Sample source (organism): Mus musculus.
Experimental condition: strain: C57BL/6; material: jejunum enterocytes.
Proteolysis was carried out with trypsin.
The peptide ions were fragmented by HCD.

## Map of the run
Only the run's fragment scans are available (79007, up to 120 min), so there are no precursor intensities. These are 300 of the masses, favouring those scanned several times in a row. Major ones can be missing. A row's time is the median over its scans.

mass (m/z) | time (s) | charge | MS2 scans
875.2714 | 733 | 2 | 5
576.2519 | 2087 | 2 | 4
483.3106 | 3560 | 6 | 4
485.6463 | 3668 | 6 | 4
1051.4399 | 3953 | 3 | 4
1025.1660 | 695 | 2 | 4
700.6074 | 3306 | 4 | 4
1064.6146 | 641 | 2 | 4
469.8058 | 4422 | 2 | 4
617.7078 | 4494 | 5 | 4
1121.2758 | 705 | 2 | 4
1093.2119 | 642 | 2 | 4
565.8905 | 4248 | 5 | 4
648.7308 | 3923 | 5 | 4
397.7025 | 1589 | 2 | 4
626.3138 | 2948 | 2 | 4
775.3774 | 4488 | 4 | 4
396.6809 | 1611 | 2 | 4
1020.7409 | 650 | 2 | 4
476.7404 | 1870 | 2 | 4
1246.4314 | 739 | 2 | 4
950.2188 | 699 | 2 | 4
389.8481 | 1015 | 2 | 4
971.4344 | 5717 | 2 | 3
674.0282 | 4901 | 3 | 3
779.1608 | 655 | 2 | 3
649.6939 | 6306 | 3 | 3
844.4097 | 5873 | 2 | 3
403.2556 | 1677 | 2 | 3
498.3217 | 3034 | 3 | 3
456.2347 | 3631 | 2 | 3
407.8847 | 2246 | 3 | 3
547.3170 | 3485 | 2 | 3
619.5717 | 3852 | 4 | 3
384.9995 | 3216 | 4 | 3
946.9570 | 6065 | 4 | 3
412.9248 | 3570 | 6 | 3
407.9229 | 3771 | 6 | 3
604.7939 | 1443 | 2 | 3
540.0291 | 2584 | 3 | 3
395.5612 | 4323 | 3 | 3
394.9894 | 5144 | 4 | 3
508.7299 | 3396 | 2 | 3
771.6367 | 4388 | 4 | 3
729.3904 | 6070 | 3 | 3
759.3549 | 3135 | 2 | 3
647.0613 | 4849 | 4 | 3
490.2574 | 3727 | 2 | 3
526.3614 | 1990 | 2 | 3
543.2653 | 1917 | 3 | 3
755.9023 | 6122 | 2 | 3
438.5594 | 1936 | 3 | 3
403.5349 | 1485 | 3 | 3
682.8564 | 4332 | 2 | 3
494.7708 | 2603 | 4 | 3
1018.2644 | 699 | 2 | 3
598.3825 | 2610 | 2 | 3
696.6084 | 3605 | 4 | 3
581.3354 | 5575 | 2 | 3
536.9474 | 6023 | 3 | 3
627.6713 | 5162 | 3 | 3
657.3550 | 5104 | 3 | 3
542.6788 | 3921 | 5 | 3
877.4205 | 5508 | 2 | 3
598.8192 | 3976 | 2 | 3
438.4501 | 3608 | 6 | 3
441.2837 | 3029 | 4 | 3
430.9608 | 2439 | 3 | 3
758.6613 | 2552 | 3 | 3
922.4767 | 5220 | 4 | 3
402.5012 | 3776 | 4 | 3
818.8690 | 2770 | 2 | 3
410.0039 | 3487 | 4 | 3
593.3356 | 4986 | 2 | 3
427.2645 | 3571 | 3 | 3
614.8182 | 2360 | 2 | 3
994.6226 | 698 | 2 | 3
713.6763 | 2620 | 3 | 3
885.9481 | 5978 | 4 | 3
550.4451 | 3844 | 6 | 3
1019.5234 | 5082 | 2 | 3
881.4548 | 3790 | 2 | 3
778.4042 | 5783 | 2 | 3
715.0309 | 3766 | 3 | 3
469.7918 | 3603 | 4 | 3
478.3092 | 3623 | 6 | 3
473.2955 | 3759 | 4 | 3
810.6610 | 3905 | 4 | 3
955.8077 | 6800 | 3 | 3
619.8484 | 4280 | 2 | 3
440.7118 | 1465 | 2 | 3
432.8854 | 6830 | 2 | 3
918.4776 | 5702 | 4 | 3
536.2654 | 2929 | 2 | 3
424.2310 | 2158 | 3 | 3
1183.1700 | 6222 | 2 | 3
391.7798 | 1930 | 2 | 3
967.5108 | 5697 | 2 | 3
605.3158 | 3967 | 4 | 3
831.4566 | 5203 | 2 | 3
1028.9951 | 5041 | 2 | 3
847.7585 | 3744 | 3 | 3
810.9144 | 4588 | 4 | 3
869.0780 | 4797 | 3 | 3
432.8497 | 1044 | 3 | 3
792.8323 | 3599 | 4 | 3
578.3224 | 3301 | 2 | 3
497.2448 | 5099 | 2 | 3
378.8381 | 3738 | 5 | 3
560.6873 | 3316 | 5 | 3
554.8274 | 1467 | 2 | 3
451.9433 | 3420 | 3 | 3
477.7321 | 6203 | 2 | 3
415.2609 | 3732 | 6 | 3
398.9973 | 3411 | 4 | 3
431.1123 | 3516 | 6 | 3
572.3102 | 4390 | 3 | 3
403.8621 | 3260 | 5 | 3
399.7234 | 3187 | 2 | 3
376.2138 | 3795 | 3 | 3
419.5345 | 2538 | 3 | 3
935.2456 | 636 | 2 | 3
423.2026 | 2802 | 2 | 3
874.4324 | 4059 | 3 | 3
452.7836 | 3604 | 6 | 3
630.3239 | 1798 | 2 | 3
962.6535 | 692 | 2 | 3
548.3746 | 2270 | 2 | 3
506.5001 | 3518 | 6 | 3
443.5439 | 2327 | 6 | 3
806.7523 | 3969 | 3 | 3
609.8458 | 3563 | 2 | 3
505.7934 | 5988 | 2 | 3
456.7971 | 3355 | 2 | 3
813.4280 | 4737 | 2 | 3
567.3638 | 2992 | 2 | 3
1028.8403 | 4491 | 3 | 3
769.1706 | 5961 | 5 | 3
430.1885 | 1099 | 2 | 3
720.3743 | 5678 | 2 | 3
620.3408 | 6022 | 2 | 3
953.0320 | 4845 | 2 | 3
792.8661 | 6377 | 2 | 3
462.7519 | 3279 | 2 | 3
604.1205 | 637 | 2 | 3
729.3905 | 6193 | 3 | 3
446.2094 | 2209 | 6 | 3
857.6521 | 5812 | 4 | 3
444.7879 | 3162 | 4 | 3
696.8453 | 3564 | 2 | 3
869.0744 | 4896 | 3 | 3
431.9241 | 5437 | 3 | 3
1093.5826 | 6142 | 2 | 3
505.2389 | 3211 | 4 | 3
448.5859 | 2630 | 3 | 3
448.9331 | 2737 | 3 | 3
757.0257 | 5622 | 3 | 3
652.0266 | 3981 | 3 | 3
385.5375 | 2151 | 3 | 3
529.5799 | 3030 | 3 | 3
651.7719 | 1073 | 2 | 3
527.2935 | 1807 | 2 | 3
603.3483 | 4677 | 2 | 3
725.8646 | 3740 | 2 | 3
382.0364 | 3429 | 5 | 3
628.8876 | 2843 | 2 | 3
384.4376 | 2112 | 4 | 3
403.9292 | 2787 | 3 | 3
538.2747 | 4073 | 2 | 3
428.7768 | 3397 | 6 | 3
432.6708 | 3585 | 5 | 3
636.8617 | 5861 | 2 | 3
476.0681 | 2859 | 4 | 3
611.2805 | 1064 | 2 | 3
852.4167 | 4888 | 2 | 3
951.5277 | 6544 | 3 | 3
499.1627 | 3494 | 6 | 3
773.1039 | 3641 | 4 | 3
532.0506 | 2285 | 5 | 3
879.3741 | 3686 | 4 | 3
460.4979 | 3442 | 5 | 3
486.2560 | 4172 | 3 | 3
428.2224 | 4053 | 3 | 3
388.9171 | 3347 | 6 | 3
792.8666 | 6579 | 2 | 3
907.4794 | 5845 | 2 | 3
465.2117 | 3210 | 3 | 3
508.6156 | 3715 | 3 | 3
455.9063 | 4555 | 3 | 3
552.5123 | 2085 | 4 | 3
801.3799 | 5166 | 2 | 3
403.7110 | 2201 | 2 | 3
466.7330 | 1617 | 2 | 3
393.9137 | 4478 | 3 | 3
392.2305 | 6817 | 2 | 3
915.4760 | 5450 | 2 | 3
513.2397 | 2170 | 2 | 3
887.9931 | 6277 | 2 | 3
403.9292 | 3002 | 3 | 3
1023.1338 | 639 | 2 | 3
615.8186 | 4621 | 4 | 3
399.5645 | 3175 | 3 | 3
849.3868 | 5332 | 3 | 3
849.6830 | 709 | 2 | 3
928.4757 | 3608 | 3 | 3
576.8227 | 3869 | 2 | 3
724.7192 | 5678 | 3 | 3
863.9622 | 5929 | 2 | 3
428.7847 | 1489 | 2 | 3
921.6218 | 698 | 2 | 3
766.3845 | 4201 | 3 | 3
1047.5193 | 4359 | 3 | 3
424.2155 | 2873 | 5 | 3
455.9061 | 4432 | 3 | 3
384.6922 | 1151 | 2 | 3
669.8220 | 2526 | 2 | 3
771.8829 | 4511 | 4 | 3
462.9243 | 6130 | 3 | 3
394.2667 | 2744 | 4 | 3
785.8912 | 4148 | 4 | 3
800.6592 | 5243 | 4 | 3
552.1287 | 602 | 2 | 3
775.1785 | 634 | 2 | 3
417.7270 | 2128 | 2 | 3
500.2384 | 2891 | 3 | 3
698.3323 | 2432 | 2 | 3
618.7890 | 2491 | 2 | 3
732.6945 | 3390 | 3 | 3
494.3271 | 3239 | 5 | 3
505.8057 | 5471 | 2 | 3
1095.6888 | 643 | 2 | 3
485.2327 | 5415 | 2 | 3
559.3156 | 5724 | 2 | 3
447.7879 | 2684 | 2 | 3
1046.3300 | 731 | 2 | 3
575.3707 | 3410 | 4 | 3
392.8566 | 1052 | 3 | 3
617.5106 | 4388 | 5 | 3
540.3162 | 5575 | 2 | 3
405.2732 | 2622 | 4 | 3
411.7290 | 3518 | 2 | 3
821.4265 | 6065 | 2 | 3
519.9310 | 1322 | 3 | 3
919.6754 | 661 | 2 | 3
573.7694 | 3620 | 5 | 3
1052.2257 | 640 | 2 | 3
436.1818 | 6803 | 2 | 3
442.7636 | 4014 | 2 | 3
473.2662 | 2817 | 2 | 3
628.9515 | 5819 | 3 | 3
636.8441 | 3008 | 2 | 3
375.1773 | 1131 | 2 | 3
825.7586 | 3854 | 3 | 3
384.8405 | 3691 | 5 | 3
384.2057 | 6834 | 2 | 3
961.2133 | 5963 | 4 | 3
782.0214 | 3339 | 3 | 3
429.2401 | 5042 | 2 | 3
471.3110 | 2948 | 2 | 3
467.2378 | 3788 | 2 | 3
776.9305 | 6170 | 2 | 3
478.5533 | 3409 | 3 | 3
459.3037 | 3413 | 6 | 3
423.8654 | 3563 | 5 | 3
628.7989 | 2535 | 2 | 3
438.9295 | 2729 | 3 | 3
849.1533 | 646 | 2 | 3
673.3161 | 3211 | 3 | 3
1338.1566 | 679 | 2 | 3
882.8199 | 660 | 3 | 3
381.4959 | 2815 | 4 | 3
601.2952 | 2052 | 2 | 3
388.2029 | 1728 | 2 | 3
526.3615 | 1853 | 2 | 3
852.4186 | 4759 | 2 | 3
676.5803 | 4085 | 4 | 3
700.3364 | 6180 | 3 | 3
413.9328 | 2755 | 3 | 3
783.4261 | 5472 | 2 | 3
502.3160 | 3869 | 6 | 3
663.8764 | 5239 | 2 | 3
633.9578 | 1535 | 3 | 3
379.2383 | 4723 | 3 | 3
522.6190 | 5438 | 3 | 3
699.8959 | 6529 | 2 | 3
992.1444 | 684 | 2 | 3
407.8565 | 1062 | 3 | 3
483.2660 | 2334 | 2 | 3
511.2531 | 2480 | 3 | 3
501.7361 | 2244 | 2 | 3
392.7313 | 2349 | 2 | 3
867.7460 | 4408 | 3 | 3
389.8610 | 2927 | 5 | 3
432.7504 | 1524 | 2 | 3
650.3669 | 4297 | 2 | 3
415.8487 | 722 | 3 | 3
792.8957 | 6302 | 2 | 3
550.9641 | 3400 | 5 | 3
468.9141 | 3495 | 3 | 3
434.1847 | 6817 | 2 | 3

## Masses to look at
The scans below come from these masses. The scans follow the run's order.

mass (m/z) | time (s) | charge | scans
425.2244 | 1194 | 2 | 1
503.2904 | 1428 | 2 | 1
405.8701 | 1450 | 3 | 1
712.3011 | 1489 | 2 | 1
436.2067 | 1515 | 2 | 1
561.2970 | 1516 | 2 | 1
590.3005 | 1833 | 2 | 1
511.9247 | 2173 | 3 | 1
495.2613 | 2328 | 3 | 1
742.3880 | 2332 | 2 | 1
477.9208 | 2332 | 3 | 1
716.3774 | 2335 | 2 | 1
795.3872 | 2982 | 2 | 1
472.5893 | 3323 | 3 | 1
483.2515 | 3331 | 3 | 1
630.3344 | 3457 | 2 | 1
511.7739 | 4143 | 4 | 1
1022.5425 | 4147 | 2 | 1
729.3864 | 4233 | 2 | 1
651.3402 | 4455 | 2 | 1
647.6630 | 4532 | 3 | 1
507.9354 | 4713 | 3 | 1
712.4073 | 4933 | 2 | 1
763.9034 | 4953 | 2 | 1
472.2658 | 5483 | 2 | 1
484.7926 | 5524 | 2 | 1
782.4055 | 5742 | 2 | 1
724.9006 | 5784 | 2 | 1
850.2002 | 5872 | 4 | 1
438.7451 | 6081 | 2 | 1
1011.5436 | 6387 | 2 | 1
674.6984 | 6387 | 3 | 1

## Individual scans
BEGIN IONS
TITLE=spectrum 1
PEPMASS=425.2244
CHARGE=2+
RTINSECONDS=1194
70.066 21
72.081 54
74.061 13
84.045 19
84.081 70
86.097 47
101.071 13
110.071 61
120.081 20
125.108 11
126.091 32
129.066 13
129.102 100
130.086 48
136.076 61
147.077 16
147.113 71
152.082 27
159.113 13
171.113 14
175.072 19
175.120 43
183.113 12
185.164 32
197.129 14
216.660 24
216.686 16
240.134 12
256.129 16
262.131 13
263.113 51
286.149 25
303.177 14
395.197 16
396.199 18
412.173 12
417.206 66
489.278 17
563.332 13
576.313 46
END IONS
Peak assignments:
ion	m/z
immonium V	72.081
a(2)	147.077
b(2)	175.072
y(1)	175.120
b(3)-H2O	256.129
y(3)-NH3	286.149
y(3)	303.177
y(5)	489.278
y(6)	576.313
ID: SSVSSVGAR
Assignment confidence: confident

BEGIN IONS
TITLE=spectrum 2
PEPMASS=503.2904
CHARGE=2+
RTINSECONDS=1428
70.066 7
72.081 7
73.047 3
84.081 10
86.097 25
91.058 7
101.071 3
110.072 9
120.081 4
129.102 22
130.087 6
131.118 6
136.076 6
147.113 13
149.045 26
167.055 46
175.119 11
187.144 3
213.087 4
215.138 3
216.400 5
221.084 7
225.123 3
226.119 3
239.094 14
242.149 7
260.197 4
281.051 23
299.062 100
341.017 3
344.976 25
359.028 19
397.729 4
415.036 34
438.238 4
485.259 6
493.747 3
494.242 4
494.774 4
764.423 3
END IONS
Peak assignments:
ion	m/z
immonium V	72.081
immonium K-NH3	84.081
immonium L/I	86.097
immonium Q	101.071
immonium F	120.081
y(1)-H2O	129.102
y(1)-NH3	130.087
y(1)	147.113
b(2)-NH3	225.123
b(2)	242.149
y(7)-NH3^2	438.238
prec-NH3^2	494.774
y(6)	764.423
ID: LQEFVNKK
Assignment confidence: fairly confident

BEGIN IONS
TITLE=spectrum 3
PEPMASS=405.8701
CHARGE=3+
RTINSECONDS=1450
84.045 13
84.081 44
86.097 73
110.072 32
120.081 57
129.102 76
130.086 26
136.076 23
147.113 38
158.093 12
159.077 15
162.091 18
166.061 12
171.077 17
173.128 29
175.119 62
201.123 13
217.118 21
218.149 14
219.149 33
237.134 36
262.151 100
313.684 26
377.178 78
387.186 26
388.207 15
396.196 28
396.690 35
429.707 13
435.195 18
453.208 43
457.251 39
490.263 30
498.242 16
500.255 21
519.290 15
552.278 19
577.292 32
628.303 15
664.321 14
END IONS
Peak assignments:
ion	m/z
immonium E-H2O	84.045
immonium L/I	86.097
immonium H	110.072
y(1)-NH3	158.093
SL-CO internal	173.128
y(1)	175.119
SL internal	201.123
b(2)	237.134
y(2)	262.151
y(3)	377.178
b(4)-H2O	435.195
b(4)	453.208
y(4)	490.263
b(5)	552.278
y(5)	577.292
y(6)	664.321
ID: VHSEVSSLDSR
Assignment confidence: confident

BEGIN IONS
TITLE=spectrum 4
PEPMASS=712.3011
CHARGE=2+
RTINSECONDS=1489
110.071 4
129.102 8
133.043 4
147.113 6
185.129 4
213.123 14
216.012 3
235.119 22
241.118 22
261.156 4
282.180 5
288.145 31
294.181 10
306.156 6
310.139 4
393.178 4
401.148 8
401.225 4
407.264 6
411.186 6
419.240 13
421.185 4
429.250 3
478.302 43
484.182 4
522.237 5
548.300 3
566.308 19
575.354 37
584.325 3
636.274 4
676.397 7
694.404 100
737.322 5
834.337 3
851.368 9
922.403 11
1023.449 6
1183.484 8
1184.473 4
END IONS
Peak assignments:
ion	m/z
y(1)-H2O	129.102
immonium C(cam)	133.043
y(1)	147.113
a(2)	213.123
b(2)	241.118
y(2)	261.156
b(3)	401.148
y(3)	421.185
b(4)-H2O	484.182
y(4)	522.237
y(5)	636.274
y(6)	737.322
y(7)-NH3	834.337
y(7)	851.368
y(8)	922.403
y(9)	1023.449
y(10)	1183.484
ID: [Delta:H(2)C(2)]-VDC[Carbamidomethyl]TANTNTC[Carbamidomethyl]NK
Assignment confidence: fairly confident

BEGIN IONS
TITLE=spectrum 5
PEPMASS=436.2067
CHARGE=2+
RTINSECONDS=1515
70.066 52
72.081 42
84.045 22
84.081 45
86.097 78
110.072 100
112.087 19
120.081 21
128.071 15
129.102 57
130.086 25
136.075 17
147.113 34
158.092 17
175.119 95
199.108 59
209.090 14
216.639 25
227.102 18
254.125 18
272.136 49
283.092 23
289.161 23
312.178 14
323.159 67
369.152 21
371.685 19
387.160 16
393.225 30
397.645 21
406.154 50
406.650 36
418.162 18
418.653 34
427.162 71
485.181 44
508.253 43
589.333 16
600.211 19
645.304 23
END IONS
Peak assignments: none made
ID: none found

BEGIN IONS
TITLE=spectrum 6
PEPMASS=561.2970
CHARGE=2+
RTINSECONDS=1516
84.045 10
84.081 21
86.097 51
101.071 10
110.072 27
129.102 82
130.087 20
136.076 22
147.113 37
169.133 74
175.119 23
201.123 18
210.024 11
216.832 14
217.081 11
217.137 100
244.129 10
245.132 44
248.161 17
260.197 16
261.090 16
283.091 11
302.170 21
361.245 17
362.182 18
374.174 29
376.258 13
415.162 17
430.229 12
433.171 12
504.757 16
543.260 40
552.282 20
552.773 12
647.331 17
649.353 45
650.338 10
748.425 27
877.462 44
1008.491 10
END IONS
Peak assignments:
ion	m/z
immonium E-H2O	84.045
immonium K-NH3	84.081
immonium L/I	86.097
y(1)-H2O	129.102
y(1)-NH3	130.087
y(1)	147.113
a(2)	217.137
DK internal	244.129
b(2)	245.132
y(2)	248.161
ME internal	261.090
b(3)	374.174
y(3)	376.258
y(8)-H2O^2	430.229
y(9)^2	504.757
y(6)	649.353
y(7)	748.425
y(8)	877.462
y(9)	1008.491
ID: LMEVSADKTK
Assignment confidence: confident

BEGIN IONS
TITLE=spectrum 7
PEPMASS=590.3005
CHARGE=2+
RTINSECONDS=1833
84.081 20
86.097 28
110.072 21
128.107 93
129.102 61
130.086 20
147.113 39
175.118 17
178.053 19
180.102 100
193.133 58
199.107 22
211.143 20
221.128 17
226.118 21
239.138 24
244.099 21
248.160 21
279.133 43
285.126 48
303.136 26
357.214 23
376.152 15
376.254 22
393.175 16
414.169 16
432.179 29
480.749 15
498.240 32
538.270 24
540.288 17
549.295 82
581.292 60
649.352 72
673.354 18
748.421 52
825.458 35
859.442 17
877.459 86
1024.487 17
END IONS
Against scan 6, this peptide measures about 58.01 Da heavier. Shared peaks include scan 6's y(1), y(2), y(3), y(6), y(7) and y(8). Shifted by that mass: scan 6's b(2) to 303.136, b(3) to 432.179.
Peak assignments:
ion	m/z
immonium K-NH3	84.081
immonium L/I	86.097
a(1)	128.107
y(1)-H2O	129.102
y(1)-NH3	130.086
y(1)	147.113
b(2)-CH4SO	239.138
y(2)	248.160
b(2)-H2O	285.126
b(2)	303.136
M[Oxidation]EV internal	376.152
y(3)	376.254
b(3)-H2O	414.169
b(3)	432.179
prec-H2O^2	581.292
y(6)	649.352
y(7)	748.421
y(8)-H2O	859.442
y(8)	877.459
y(9)	1024.487
ID: [Acetyl]-LM[Oxidation]EVSADKTK
Assignment confidence: leaning

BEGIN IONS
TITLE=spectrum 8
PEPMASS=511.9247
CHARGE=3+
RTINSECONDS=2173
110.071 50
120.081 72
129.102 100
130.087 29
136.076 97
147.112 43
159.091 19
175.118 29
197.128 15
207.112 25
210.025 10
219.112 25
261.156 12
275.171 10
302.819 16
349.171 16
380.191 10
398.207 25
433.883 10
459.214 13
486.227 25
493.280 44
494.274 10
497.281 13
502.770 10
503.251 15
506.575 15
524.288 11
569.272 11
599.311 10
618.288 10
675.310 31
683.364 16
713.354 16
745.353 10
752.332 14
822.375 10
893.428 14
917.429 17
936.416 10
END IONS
Peak assignments:
ion	m/z
immonium H	110.071
y(1)-H2O	129.102
y(1)-NH3	130.087
immonium Y	136.076
y(1)	147.112
immonium W	159.091
a(2)	207.112
y(2)	261.156
y(3)	398.207
y(4)	497.281
y(9)^2	524.288
y(5)	683.364
b(7)	752.332
ID: YADHPPAVWVHNK
Assignment confidence: confident

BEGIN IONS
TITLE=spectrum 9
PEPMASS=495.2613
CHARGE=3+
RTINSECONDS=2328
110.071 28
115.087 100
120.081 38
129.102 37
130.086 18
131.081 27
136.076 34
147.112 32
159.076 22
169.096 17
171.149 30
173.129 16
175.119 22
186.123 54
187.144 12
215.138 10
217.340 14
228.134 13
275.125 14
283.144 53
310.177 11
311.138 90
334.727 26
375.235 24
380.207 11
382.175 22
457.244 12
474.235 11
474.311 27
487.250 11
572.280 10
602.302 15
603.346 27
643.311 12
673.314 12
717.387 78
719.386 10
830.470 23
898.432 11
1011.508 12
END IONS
Peak assignments:
ion	m/z
immonium H	110.071
immonium F	120.081
y(1)-H2O	129.102
y(1)-NH3	130.086
immonium Y	136.076
y(1)	147.112
a(2)	171.149
y(2)	310.177
y(3)	457.244
y(4)	572.280
y(11)^2	643.311
y(5)	673.314
y(8)	898.432
y(9)	1011.508
ID: VVHHLGPATDFYK
Assignment confidence: confident
Probable second peptide in the scan: SAINEVVTR/2 at m/z 494.77, with b(2) 159.076, y(1) 175.119, y(3) 375.235, y(5) 603.346, y(6) 717.387, y(7) 830.470

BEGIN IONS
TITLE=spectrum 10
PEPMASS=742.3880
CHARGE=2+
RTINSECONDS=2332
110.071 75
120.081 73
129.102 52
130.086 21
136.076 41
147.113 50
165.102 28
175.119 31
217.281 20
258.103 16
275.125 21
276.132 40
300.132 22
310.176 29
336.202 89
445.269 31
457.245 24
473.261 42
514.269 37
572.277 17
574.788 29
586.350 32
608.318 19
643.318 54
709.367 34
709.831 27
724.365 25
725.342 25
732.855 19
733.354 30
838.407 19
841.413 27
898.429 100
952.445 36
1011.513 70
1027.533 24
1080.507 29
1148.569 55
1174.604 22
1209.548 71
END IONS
The same neutral mass as scan 9, in a different charge state and at about the same time. The peaks in common include that scan's y(1), y(2), y(3), y(4), y(8), y(9) and y(11)^2.
Peak assignments:
ion	m/z
immonium H	110.071
immonium F	120.081
y(1)-H2O	129.102
y(1)-NH3	130.086
immonium Y	136.076
y(1)	147.113
HH internal	275.125
y(2)	310.176
b(3)	336.202
a(4)	445.269
y(3)	457.245
b(4)	473.261
b(10)^2	514.269
y(4)	572.277
y(10)^2	574.788
b(5)	586.350
y(11)^2	643.318
y(7)	841.413
y(8)	898.429
y(9)	1011.513
b(10)	1027.533
y(10)	1148.569
b(11)	1174.604
ID: VVHHLGPATDFYK
Assignment confidence: confident

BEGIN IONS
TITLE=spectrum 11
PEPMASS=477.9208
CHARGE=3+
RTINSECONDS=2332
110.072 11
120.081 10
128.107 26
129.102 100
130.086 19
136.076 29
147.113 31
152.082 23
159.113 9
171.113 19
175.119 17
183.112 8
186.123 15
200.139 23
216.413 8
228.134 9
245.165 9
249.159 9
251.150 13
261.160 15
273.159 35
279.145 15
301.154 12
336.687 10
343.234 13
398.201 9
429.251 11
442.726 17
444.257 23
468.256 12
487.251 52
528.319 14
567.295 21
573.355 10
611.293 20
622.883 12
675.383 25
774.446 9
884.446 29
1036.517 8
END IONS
Peak assignments:
ion	m/z
y(1)-H2O	129.102
y(1)-NH3	130.086
y(1)	147.113
a(2)	200.139
b(2)	228.134
y(9)^2	567.295
y(8)	1036.517
ID: NLAPTW[Oxidation]EELSKK
Assignment confidence: doubtful

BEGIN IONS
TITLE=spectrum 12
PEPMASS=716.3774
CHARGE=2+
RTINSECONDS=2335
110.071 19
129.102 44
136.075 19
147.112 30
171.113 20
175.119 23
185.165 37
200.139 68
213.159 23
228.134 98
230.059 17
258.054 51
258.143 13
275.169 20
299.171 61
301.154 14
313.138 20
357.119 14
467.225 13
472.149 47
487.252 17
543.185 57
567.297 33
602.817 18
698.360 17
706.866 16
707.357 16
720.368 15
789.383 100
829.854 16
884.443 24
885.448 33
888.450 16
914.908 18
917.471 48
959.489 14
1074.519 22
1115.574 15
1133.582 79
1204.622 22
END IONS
Peak assignments:
ion	m/z
y(1)-H2O	129.102
y(1)	147.112
a(2)	200.139
b(2)	228.134
b(3)	299.171
y(9)^2	567.297
y(10)^2	602.817
y(7)-H2O	917.471
y(9)-H2O	1115.574
y(9)	1133.582
y(10)	1204.622
ID: NLAPTW[Oxidation]EELSKK
Assignment confidence: doubtful

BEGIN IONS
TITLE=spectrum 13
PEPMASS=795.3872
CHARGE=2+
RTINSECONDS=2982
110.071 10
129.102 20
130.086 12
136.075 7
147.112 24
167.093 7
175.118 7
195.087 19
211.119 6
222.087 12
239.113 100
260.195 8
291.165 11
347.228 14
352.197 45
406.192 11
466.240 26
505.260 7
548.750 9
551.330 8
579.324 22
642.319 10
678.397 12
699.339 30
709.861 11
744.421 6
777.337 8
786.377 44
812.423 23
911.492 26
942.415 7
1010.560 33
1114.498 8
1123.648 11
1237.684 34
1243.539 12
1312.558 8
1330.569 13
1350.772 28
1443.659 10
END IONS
Peak assignments:
ion	m/z
y(1)-H2O	129.102
y(1)-NH3	130.086
y(1)	147.112
y(2)	260.195
y(3)	347.228
b(9)-H2O^2	548.750
y(12)^2	709.861
prec-H2O^2	786.377
b(7)	942.415
b(9)	1114.498
b(10)	1243.539
b(11)-H2O	1312.558
b(11)	1330.569
b(12)	1443.659
ID: [Acetyl]-ELRDEEQTAESIK
Assignment confidence: tentative

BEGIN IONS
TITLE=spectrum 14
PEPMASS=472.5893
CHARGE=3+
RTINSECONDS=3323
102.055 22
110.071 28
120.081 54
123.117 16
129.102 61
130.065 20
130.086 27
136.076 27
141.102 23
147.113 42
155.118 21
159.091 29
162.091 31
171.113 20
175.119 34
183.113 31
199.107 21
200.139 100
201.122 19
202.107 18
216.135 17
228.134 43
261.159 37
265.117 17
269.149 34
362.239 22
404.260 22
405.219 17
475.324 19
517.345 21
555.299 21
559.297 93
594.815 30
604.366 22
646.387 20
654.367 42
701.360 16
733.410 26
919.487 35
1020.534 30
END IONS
Peak assignments:
ion	m/z
immonium E	102.055
y(1)-H2O	129.102
y(1)-NH3	130.086
y(1)	147.113
immonium W	159.091
PT-CO internal	171.113
LS-H2O internal	183.113
PT internal	199.107
a(2)	200.139
LS internal	201.122
SK internal	216.135
b(2)	228.134
y(3)	362.239
y(4)	475.324
y(9)^2	559.297
y(10)^2	594.815
y(5)	604.366
y(6)	733.410
y(7)	919.487
y(8)	1020.534
ID: NLAPTWEELSKK
Assignment confidence: confident

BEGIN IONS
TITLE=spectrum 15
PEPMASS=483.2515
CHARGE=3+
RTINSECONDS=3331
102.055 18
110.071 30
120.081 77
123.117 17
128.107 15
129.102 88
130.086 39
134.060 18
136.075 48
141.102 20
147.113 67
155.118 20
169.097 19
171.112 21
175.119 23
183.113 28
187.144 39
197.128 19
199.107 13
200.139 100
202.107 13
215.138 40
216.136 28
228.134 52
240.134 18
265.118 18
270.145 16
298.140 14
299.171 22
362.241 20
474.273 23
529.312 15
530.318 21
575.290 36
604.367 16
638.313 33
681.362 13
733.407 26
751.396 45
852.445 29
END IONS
Compared with scan 14, this peptide measures about 31.99 Da heavier. The peaks in common include that scan's b(2), y(1), y(3), y(5) and y(6). Shifted by that mass, divided by the ion's charge: scan 14's y(9)^2 to 575.290.
Peak assignments:
ion	m/z
immonium E	102.055
y(1)-H2O	129.102
y(1)-NH3	130.086
y(1)	147.113
a(2)	200.139
b(2)	228.134
APT internal	270.145
b(3)	299.171
y(3)	362.241
y(9)^2	575.290
y(5)	604.367
y(6)	733.407
ID: NLAPTW[Dioxidation]EELSKK
Assignment confidence: fairly confident

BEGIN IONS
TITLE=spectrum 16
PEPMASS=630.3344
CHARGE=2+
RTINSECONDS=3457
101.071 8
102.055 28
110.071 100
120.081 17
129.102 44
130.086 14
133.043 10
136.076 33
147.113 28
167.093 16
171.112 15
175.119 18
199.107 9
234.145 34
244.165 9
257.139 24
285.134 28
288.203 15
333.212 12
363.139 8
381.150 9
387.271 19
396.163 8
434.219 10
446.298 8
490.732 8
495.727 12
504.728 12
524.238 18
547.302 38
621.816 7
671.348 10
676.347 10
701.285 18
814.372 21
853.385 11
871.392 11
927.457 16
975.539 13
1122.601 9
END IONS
Peak assignments:
ion	m/z
immonium E	102.055
immonium H	110.071
immonium F	120.081
y(1)-H2O	129.102
y(1)-NH3	130.086
y(1)	147.113
y(2)	234.145
a(2)	257.139
b(2)	285.134
y(3)	333.212
b(3)-H2O	396.163
y(4)	446.298
prec-NH3^2	621.816
b(6)	701.285
b(7)	814.372
b(8)	927.457
y(9)	975.539
y(10)	1122.601
ID: HFEATDILVSK
Assignment confidence: confident

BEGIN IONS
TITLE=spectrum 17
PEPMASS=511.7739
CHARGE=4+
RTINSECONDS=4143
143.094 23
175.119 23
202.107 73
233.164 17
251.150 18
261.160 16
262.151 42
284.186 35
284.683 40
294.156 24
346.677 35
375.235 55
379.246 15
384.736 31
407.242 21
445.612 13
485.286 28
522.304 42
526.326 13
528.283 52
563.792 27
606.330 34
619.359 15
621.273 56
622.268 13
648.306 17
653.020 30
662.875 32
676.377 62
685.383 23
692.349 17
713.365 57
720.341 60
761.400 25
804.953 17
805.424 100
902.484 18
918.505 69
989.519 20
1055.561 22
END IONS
Peak assignments:
ion	m/z
y(1)	175.119
FI-CO internal	233.164
HL internal	251.150
FI internal	261.160
y(2)	262.151
GVH internal	294.156
y(3)	375.235
LGVH internal	407.242
y(4)	522.304
y(9)^2	528.283
b(13)^2	563.792
y(11)^2	606.330
y(5)	619.359
b(8)	621.273
y(20)^3	653.020
y(12)^2	662.875
y(6)	676.377
a(9)	692.349
b(16)^2	713.365
b(9)	720.341
y(16)^2	804.953
y(7)	805.424
y(8)	918.505
b(12)	989.519
y(9)	1055.561
ID: SGGPHGAGVLGVHLEGPFISR
Assignment confidence: confident

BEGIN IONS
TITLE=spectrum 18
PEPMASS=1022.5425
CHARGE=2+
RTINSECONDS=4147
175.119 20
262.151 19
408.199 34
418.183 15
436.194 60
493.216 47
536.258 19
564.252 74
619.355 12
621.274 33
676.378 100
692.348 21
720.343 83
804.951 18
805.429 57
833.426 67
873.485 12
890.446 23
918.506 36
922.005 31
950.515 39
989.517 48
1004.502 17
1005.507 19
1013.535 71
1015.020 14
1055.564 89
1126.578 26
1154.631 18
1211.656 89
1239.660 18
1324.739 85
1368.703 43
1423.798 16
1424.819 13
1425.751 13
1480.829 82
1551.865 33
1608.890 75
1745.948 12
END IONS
Same neutral mass as scan 17, at another charge and at about the same time. The peaks in common include that scan's b(12), y(1), y(2), y(5), y(6), y(8), y(9) and y(16)^2.
Peak assignments:
ion	m/z
y(1)	175.119
y(2)	262.151
a(5)	408.199
b(5)-H2O	418.183
b(5)	436.194
b(6)	493.216
a(7)	536.258
b(7)	564.252
y(5)	619.355
b(8)	621.274
y(6)	676.378
a(9)	692.348
b(9)	720.343
y(16)^2	804.951
a(10)	805.429
b(10)	833.426
b(11)	890.446
y(8)	918.506
y(18)^2	922.005
y(19)^2	950.515
b(12)	989.517
prec-H2O^2	1013.535
y(9)	1055.564
b(13)	1126.578
y(10)	1154.631
y(11)	1211.656
b(14)	1239.660
y(12)	1324.739
b(15)	1368.703
y(13)	1423.798
y(14)	1480.829
y(15)	1551.865
y(16)	1608.890
y(17)	1745.948
ID: SGGPHGAGVLGVHLEGPFISR
Assignment confidence: confident

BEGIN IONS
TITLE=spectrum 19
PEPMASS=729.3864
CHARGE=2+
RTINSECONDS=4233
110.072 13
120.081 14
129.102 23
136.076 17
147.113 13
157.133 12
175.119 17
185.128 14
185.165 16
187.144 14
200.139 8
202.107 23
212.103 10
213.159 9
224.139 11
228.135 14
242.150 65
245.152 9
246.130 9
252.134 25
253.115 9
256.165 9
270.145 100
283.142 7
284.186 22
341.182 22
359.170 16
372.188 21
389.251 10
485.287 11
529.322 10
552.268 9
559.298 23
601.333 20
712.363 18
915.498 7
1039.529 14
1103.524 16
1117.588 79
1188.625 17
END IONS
Peak assignments: none made
ID: not identified

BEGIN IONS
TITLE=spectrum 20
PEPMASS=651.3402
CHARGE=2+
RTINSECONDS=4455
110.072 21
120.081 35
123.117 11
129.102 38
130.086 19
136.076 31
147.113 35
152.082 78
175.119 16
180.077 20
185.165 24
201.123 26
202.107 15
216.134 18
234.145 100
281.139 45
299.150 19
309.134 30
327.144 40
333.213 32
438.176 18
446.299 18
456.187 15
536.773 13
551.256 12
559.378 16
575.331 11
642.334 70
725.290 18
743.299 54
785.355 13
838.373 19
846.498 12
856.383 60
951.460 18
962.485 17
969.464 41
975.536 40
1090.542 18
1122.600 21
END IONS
Compared with scan 16, the neutral mass is about 42.01 Da heavier. Shared peaks include scan 16's y(1), y(2), y(3), y(4), y(9) and y(10). Shifted by that mass: scan 16's b(2) to 327.144, b(6) to 743.299, b(7) to 856.383, b(8) to 969.464.
Peak assignments:
ion	m/z
immonium H	110.072
immonium F	120.081
y(1)-H2O	129.102
y(1)-NH3	130.086
y(1)	147.113
a(1)	152.082
b(1)	180.077
y(2)-H2O	216.134
y(2)	234.145
a(2)	299.150
b(2)-H2O	309.134
b(2)	327.144
y(3)	333.213
b(3)-H2O	438.176
y(4)	446.299
b(3)	456.187
y(5)	559.378
prec-H2O^2	642.334
b(6)-H2O	725.290
b(6)	743.299
b(7)-H2O	838.373
y(8)	846.498
b(7)	856.383
b(8)-H2O	951.460
b(8)	969.464
y(9)	975.536
y(10)	1122.600
ID: [Acetyl]-HFEATDILVSK
Assignment confidence: fairly confident

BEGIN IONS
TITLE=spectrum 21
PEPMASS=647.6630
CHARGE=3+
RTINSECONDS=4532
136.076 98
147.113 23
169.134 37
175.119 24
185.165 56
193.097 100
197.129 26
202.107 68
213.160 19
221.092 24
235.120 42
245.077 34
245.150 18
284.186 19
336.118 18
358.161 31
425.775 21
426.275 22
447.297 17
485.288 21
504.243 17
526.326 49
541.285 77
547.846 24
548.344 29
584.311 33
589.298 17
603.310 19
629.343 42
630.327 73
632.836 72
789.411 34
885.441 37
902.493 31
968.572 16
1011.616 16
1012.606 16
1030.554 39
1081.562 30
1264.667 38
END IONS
Peak assignments:
ion	m/z
immonium Y	136.076
y(1)	175.119
a(2)	193.097
b(2)	221.092
b(3)	336.118
DEL internal	358.161
y(4)	504.243
y(10)^2	584.311
y(5)	603.310
y(11)^2	632.836
y(7)	789.411
y(8)	902.493
y(9)	1030.554
y(11)	1264.667
ID: GYDELVPHQISVVAEER
Assignment confidence: confident

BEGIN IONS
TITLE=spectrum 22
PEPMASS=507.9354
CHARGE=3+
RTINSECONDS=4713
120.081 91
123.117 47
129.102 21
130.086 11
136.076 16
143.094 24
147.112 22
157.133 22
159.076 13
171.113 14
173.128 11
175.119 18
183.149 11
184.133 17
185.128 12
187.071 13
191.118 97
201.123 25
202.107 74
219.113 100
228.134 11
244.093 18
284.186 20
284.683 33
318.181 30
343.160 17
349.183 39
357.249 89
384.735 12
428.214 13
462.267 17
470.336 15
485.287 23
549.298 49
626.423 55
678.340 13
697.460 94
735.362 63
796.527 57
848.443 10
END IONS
Peak assignments:
ion	m/z
immonium F	120.081
a(2)	157.133
y(1)	175.119
b(2)	185.128
NEV internal	343.160
y(3)	349.183
b(4)	428.214
y(4)	462.267
y(5)	549.298
y(6)	678.340
y(7)	735.362
y(8)	848.443
ID: ALNEVFIGESLSSR
Assignment confidence: confident
Probable second peptide in the scan: AFVAGVLPLK/2 at m/z 507.82, with y(1) 147.112, b(2) 219.113, b(3) 318.181, y(3) 357.249, y(4) 470.336, y(6) 626.423, y(7) 697.460, y(8) 796.527

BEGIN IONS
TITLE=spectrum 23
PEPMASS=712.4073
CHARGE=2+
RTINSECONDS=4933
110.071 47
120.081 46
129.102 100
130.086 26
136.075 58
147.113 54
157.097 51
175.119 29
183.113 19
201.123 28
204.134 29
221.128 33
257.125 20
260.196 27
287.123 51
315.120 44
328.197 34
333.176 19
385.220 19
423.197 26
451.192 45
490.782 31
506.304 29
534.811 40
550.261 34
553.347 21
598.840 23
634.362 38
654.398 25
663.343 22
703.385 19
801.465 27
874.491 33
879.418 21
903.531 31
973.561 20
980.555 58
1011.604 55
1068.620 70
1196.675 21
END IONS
Peak assignments:
ion	m/z
immonium H	110.071
immonium F	120.081
a(2)	129.102
y(1)-NH3	130.086
y(1)	147.113
b(2)	157.097
AGAG internal	257.125
y(2)	260.196
y(9)^2	506.304
y(10)^2	534.811
y(5)	553.347
y(12)^2	598.840
y(13)^2	634.362
y(6)	654.398
y(7)	801.465
y(9)	1011.604
y(10)	1068.620
y(12)	1196.675
ID: GVAGAGPLFTHGVIK
Assignment confidence: confident

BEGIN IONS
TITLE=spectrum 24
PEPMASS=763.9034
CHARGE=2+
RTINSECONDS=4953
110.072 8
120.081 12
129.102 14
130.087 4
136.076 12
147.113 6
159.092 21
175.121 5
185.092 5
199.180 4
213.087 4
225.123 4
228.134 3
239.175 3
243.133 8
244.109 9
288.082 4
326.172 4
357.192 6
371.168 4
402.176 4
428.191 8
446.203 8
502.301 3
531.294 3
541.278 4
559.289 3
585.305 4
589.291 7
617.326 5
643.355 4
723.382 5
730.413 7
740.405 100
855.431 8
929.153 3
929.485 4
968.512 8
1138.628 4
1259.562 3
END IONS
Peak assignments:
ion	m/z
immonium W	159.092
y(1)	175.121
b(2)-H2O	185.092
DP internal	213.087
WG internal	244.109
LDP internal	326.172
WGI internal	357.192
b(3)-H2O	371.168
b(4)-H2O	428.191
b(4)	446.203
a(5)	531.294
b(5)-H2O	541.278
b(5)	559.289
y(6)	643.355
y(7)-NH3	723.382
y(7)	740.405
y(8)	855.431
y(9)	968.512
y(11)	1138.628
ID: TTWGILDPPVGNTR
Assignment confidence: confident

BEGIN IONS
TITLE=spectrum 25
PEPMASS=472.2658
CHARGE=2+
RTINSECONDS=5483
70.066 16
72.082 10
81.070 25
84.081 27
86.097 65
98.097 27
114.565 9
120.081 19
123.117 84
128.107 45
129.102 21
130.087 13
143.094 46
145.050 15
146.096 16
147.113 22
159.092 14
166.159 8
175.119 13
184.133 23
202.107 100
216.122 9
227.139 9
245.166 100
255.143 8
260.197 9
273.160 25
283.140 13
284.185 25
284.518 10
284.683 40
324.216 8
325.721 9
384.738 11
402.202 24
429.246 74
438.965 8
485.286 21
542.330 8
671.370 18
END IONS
Peak assignments:
ion	m/z
immonium P	70.066
immonium V	72.082
immonium K-NH3	84.081
immonium L/I	86.097
immonium F	120.081
y(1)-H2O	129.102
y(1)-NH3	130.087
a(1)	146.096
y(1)	147.113
a(2)	245.166
b(2)	273.160
PGQ internal	283.140
b(3)	402.202
y(4)	429.246
y(5)	542.330
y(6)	671.370
ID: [Delta:H(2)C(2)]-FVEIPGQK
Assignment confidence: leaning

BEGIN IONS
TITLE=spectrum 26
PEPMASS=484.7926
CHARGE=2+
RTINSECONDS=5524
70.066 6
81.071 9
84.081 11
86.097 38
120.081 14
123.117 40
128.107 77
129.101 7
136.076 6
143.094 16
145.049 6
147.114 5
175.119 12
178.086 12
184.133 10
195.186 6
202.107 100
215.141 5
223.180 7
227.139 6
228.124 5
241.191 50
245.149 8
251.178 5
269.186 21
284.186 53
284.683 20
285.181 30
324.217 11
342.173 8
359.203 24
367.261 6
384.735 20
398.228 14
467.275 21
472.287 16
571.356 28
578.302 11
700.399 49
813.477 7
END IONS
Peak assignments:
ion	m/z
immonium P	70.066
immonium L/I	86.097
a(1)	128.107
y(1)	175.119
a(2)	241.191
b(2)-H2O	251.178
b(2)	269.186
y(3)-NH3	342.173
y(3)	359.203
b(3)	398.228
y(4)	472.287
y(5)	571.356
y(6)	700.399
y(7)	813.477
ID: [Acetyl]-LLEVIPSR
Assignment confidence: fairly confident

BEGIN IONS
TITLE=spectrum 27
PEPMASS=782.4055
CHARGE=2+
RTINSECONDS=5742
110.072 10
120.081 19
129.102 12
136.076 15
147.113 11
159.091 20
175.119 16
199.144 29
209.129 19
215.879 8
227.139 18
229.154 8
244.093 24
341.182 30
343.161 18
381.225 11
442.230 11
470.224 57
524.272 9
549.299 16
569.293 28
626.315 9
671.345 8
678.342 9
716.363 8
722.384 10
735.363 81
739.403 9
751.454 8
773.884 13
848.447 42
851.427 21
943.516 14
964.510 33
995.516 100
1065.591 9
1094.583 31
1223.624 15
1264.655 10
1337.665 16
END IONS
Relative to scan 22, this peptide measures about 42.01 Da heavier. Shared peaks include that scan's y(1), y(5), y(6), y(7) and y(8). Moved by the same mass: that scan's b(2) to 227.139, b(4) to 470.224.
Peak assignments:
ion	m/z
immonium F	120.081
y(1)	175.119
a(2)	199.144
b(2)-H2O	209.129
b(2)	227.139
NE internal	244.093
b(3)	341.182
NEV internal	343.161
a(4)	442.230
b(4)	470.224
y(5)	549.299
b(5)	569.293
y(6)	678.342
b(6)	716.363
y(7)	735.363
prec-NH3^2	773.884
y(8)	848.447
y(9)	995.516
y(10)	1094.583
y(11)	1223.624
y(12)	1337.665
ID: [Acetyl]-ALNEVFIGESLSSR
Assignment confidence: fairly confident

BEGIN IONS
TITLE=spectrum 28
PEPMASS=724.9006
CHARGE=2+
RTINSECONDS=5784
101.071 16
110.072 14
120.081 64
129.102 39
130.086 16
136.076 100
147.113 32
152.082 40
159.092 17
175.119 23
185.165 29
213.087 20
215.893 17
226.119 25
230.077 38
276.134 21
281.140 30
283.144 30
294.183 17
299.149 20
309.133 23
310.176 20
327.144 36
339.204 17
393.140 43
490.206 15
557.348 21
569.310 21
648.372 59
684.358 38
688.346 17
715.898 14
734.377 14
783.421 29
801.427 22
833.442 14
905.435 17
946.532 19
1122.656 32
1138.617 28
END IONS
Peak assignments:
ion	m/z
immonium Q	101.071
immonium H	110.072
immonium F	120.081
y(1)-H2O	129.102
y(1)-NH3	130.086
immonium Y	136.076
y(1)	147.113
a(1)	152.082
PQ internal	226.119
a(2)	299.149
b(2)-H2O	309.133
y(2)	310.176
b(2)	327.144
IPQ internal	339.204
b(3)	490.206
y(5)	648.372
b(5)	688.346
prec-H2O^2	715.898
b(6)-H2O	783.421
b(6)	801.427
y(9)	1122.656
ID: [Acetyl]-HFYVVIPQIYK
Assignment confidence: tentative

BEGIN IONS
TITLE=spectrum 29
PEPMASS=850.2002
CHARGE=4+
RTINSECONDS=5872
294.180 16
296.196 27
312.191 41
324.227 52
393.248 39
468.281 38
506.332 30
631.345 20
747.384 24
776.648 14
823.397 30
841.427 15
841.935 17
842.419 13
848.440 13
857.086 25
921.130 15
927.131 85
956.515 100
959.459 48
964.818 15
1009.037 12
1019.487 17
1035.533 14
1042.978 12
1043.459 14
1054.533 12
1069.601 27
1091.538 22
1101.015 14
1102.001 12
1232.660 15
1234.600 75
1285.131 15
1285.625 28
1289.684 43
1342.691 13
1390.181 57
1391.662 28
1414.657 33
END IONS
Peak assignments:
ion	m/z
PLT-H2O internal	294.180
b(3)	296.196
PLT internal	312.191
PLL internal	324.227
b(4)	393.248
b(5)	506.332
y(22)^3	823.397
y(23)^3	857.086
y(25)^3	927.131
y(8)	959.459
y(26)^3	964.818
y(18)^2	1019.487
y(19)^2	1101.015
y(22)^2	1234.600
y(23)^2	1285.131
y(23)^2 M+1	1285.625
y(25)^2	1390.181
y(12)	1414.657
ID: [Delta:H(2)C(2)]-LGVPLLPLTPAVYHGATEKPTEQPVEESGWR
Assignment confidence: doubtful

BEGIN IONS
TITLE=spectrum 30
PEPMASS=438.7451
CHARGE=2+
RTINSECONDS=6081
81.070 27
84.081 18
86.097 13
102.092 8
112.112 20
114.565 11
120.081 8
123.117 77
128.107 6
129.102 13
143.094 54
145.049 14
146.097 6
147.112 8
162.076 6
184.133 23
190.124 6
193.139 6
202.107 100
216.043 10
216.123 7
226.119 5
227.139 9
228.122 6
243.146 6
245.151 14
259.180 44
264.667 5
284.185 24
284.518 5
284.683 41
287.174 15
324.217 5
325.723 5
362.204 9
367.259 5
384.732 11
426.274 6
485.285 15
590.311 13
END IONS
Peak assignments: none made
ID: unidentified

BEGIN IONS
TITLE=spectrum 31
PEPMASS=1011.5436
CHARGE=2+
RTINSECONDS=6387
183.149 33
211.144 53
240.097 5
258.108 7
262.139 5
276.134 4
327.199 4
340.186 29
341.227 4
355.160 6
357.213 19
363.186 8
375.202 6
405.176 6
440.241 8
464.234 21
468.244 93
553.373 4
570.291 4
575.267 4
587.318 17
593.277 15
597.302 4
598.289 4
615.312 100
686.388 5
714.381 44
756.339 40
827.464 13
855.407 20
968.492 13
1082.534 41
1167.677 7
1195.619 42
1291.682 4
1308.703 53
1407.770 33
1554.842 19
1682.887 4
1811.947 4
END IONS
Peak assignments:
ion	m/z
a(2)	183.149
b(2)	211.144
EQ-H2O internal	240.097
EQ internal	258.108
y(2)	262.139
QF internal	276.134
NLV internal	327.199
b(3)	340.186
y(3)	363.186
QFV internal	375.202
EQF internal	405.176
y(4)	464.234
b(4)	468.244
y(5)-H2O	575.267
a(5)	587.318
y(5)	593.277
b(5)-H2O	597.302
b(5)-NH3	598.289
b(5)	615.312
a(6)	686.388
b(6)	714.381
y(6)	756.339
b(7)	827.464
y(7)	855.407
y(8)	968.492
y(9)	1082.534
b(10)	1167.677
y(10)	1195.619
y(11)-NH3	1291.682
y(11)	1308.703
y(12)	1407.770
y(13)	1554.842
y(14)	1682.887
y(15)	1811.947
ID: [Delta:H(2)C(2)]-LAEQFVLLNLVYETTDK
Assignment confidence: fairly confident

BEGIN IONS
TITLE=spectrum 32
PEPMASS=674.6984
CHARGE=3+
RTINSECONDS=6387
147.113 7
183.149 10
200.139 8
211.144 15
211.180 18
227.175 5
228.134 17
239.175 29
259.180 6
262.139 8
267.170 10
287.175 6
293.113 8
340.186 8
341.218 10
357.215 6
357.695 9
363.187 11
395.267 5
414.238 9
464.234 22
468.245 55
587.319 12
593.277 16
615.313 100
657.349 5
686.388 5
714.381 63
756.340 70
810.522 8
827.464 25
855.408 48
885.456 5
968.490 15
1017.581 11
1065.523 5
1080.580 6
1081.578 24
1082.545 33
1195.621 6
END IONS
Same neutral mass as scan 31, in a different charge state and at about the same time. Shared peaks include scan 31's y(3), y(4), y(5), y(6), y(7), y(8), y(9) and y(10).
Peak assignments:
ion	m/z
y(1)	147.113
a(2)	183.149
LN-CO internal	200.139
b(2)	211.144
LL internal	227.175
LN internal	228.134
y(2)	262.139
YE internal	293.113
b(3)	340.186
LLN internal	341.218
y(3)	363.187
y(4)	464.234
b(4)	468.245
a(5)	587.319
y(5)	593.277
b(5)	615.313
a(6)	686.388
b(6)	714.381
y(6)	756.340
b(7)	827.464
y(7)	855.408
y(8)	968.490
y(9)	1082.545
y(10)	1195.621
ID: [Delta:H(2)C(2)]-LAEQFVLLNLVYETTDK
Assignment confidence: fairly confident

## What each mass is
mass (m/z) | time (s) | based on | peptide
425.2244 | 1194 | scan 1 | SSVSSVGAR
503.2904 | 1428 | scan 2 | LQEFVNKK
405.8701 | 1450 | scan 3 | VHSEVSSLDSR
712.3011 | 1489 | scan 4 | [Delta:H(2)C(2)]-VDC[Carbamidomethyl]TANTNTC[Carbamidomethyl]NK
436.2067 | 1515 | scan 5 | not assigned
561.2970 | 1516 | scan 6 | LMEVSADKTK
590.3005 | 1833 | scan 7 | [Acetyl]-LM[Oxidation]EVSADKTK (uncertain)
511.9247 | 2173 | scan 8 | YADHPPAVWVHNK
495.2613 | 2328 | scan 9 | VVHHLGPATDFYK
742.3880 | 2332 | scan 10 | VVHHLGPATDFYK
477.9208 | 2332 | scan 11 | NLAPTW[Oxidation]EELSKK (only a guess)
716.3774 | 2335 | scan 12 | NLAPTW[Oxidation]EELSKK (only a guess)
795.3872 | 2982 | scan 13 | [Acetyl]-ELRDEEQTAESIK (uncertain)
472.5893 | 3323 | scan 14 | NLAPTWEELSKK
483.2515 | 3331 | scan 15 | NLAPTW[Dioxidation]EELSKK
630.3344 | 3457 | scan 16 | HFEATDILVSK
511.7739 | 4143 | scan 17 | SGGPHGAGVLGVHLEGPFISR
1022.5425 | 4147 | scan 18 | SGGPHGAGVLGVHLEGPFISR
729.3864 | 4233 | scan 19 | not assigned
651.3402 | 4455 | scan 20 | [Acetyl]-HFEATDILVSK
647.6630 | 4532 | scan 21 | GYDELVPHQISVVAEER
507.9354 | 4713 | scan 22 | ALNEVFIGESLSSR
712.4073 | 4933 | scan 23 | GVAGAGPLFTHGVIK
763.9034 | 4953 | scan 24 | TTWGILDPPVGNTR
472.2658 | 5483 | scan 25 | [Delta:H(2)C(2)]-FVEIPGQK (uncertain)
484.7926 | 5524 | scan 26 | [Acetyl]-LLEVIPSR
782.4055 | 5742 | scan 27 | [Acetyl]-ALNEVFIGESLSSR
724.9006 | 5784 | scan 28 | [Acetyl]-HFYVVIPQIYK (only a guess)
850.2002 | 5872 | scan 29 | [Delta:H(2)C(2)]-LGVPLLPLTPAVYHGATEKPTEQPVEESGWR (only a guess)
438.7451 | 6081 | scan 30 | not assigned
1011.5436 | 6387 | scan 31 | [Delta:H(2)C(2)]-LAEQFVLLNLVYETTDK
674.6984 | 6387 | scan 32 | [Delta:H(2)C(2)]-LAEQFVLLNLVYETTDK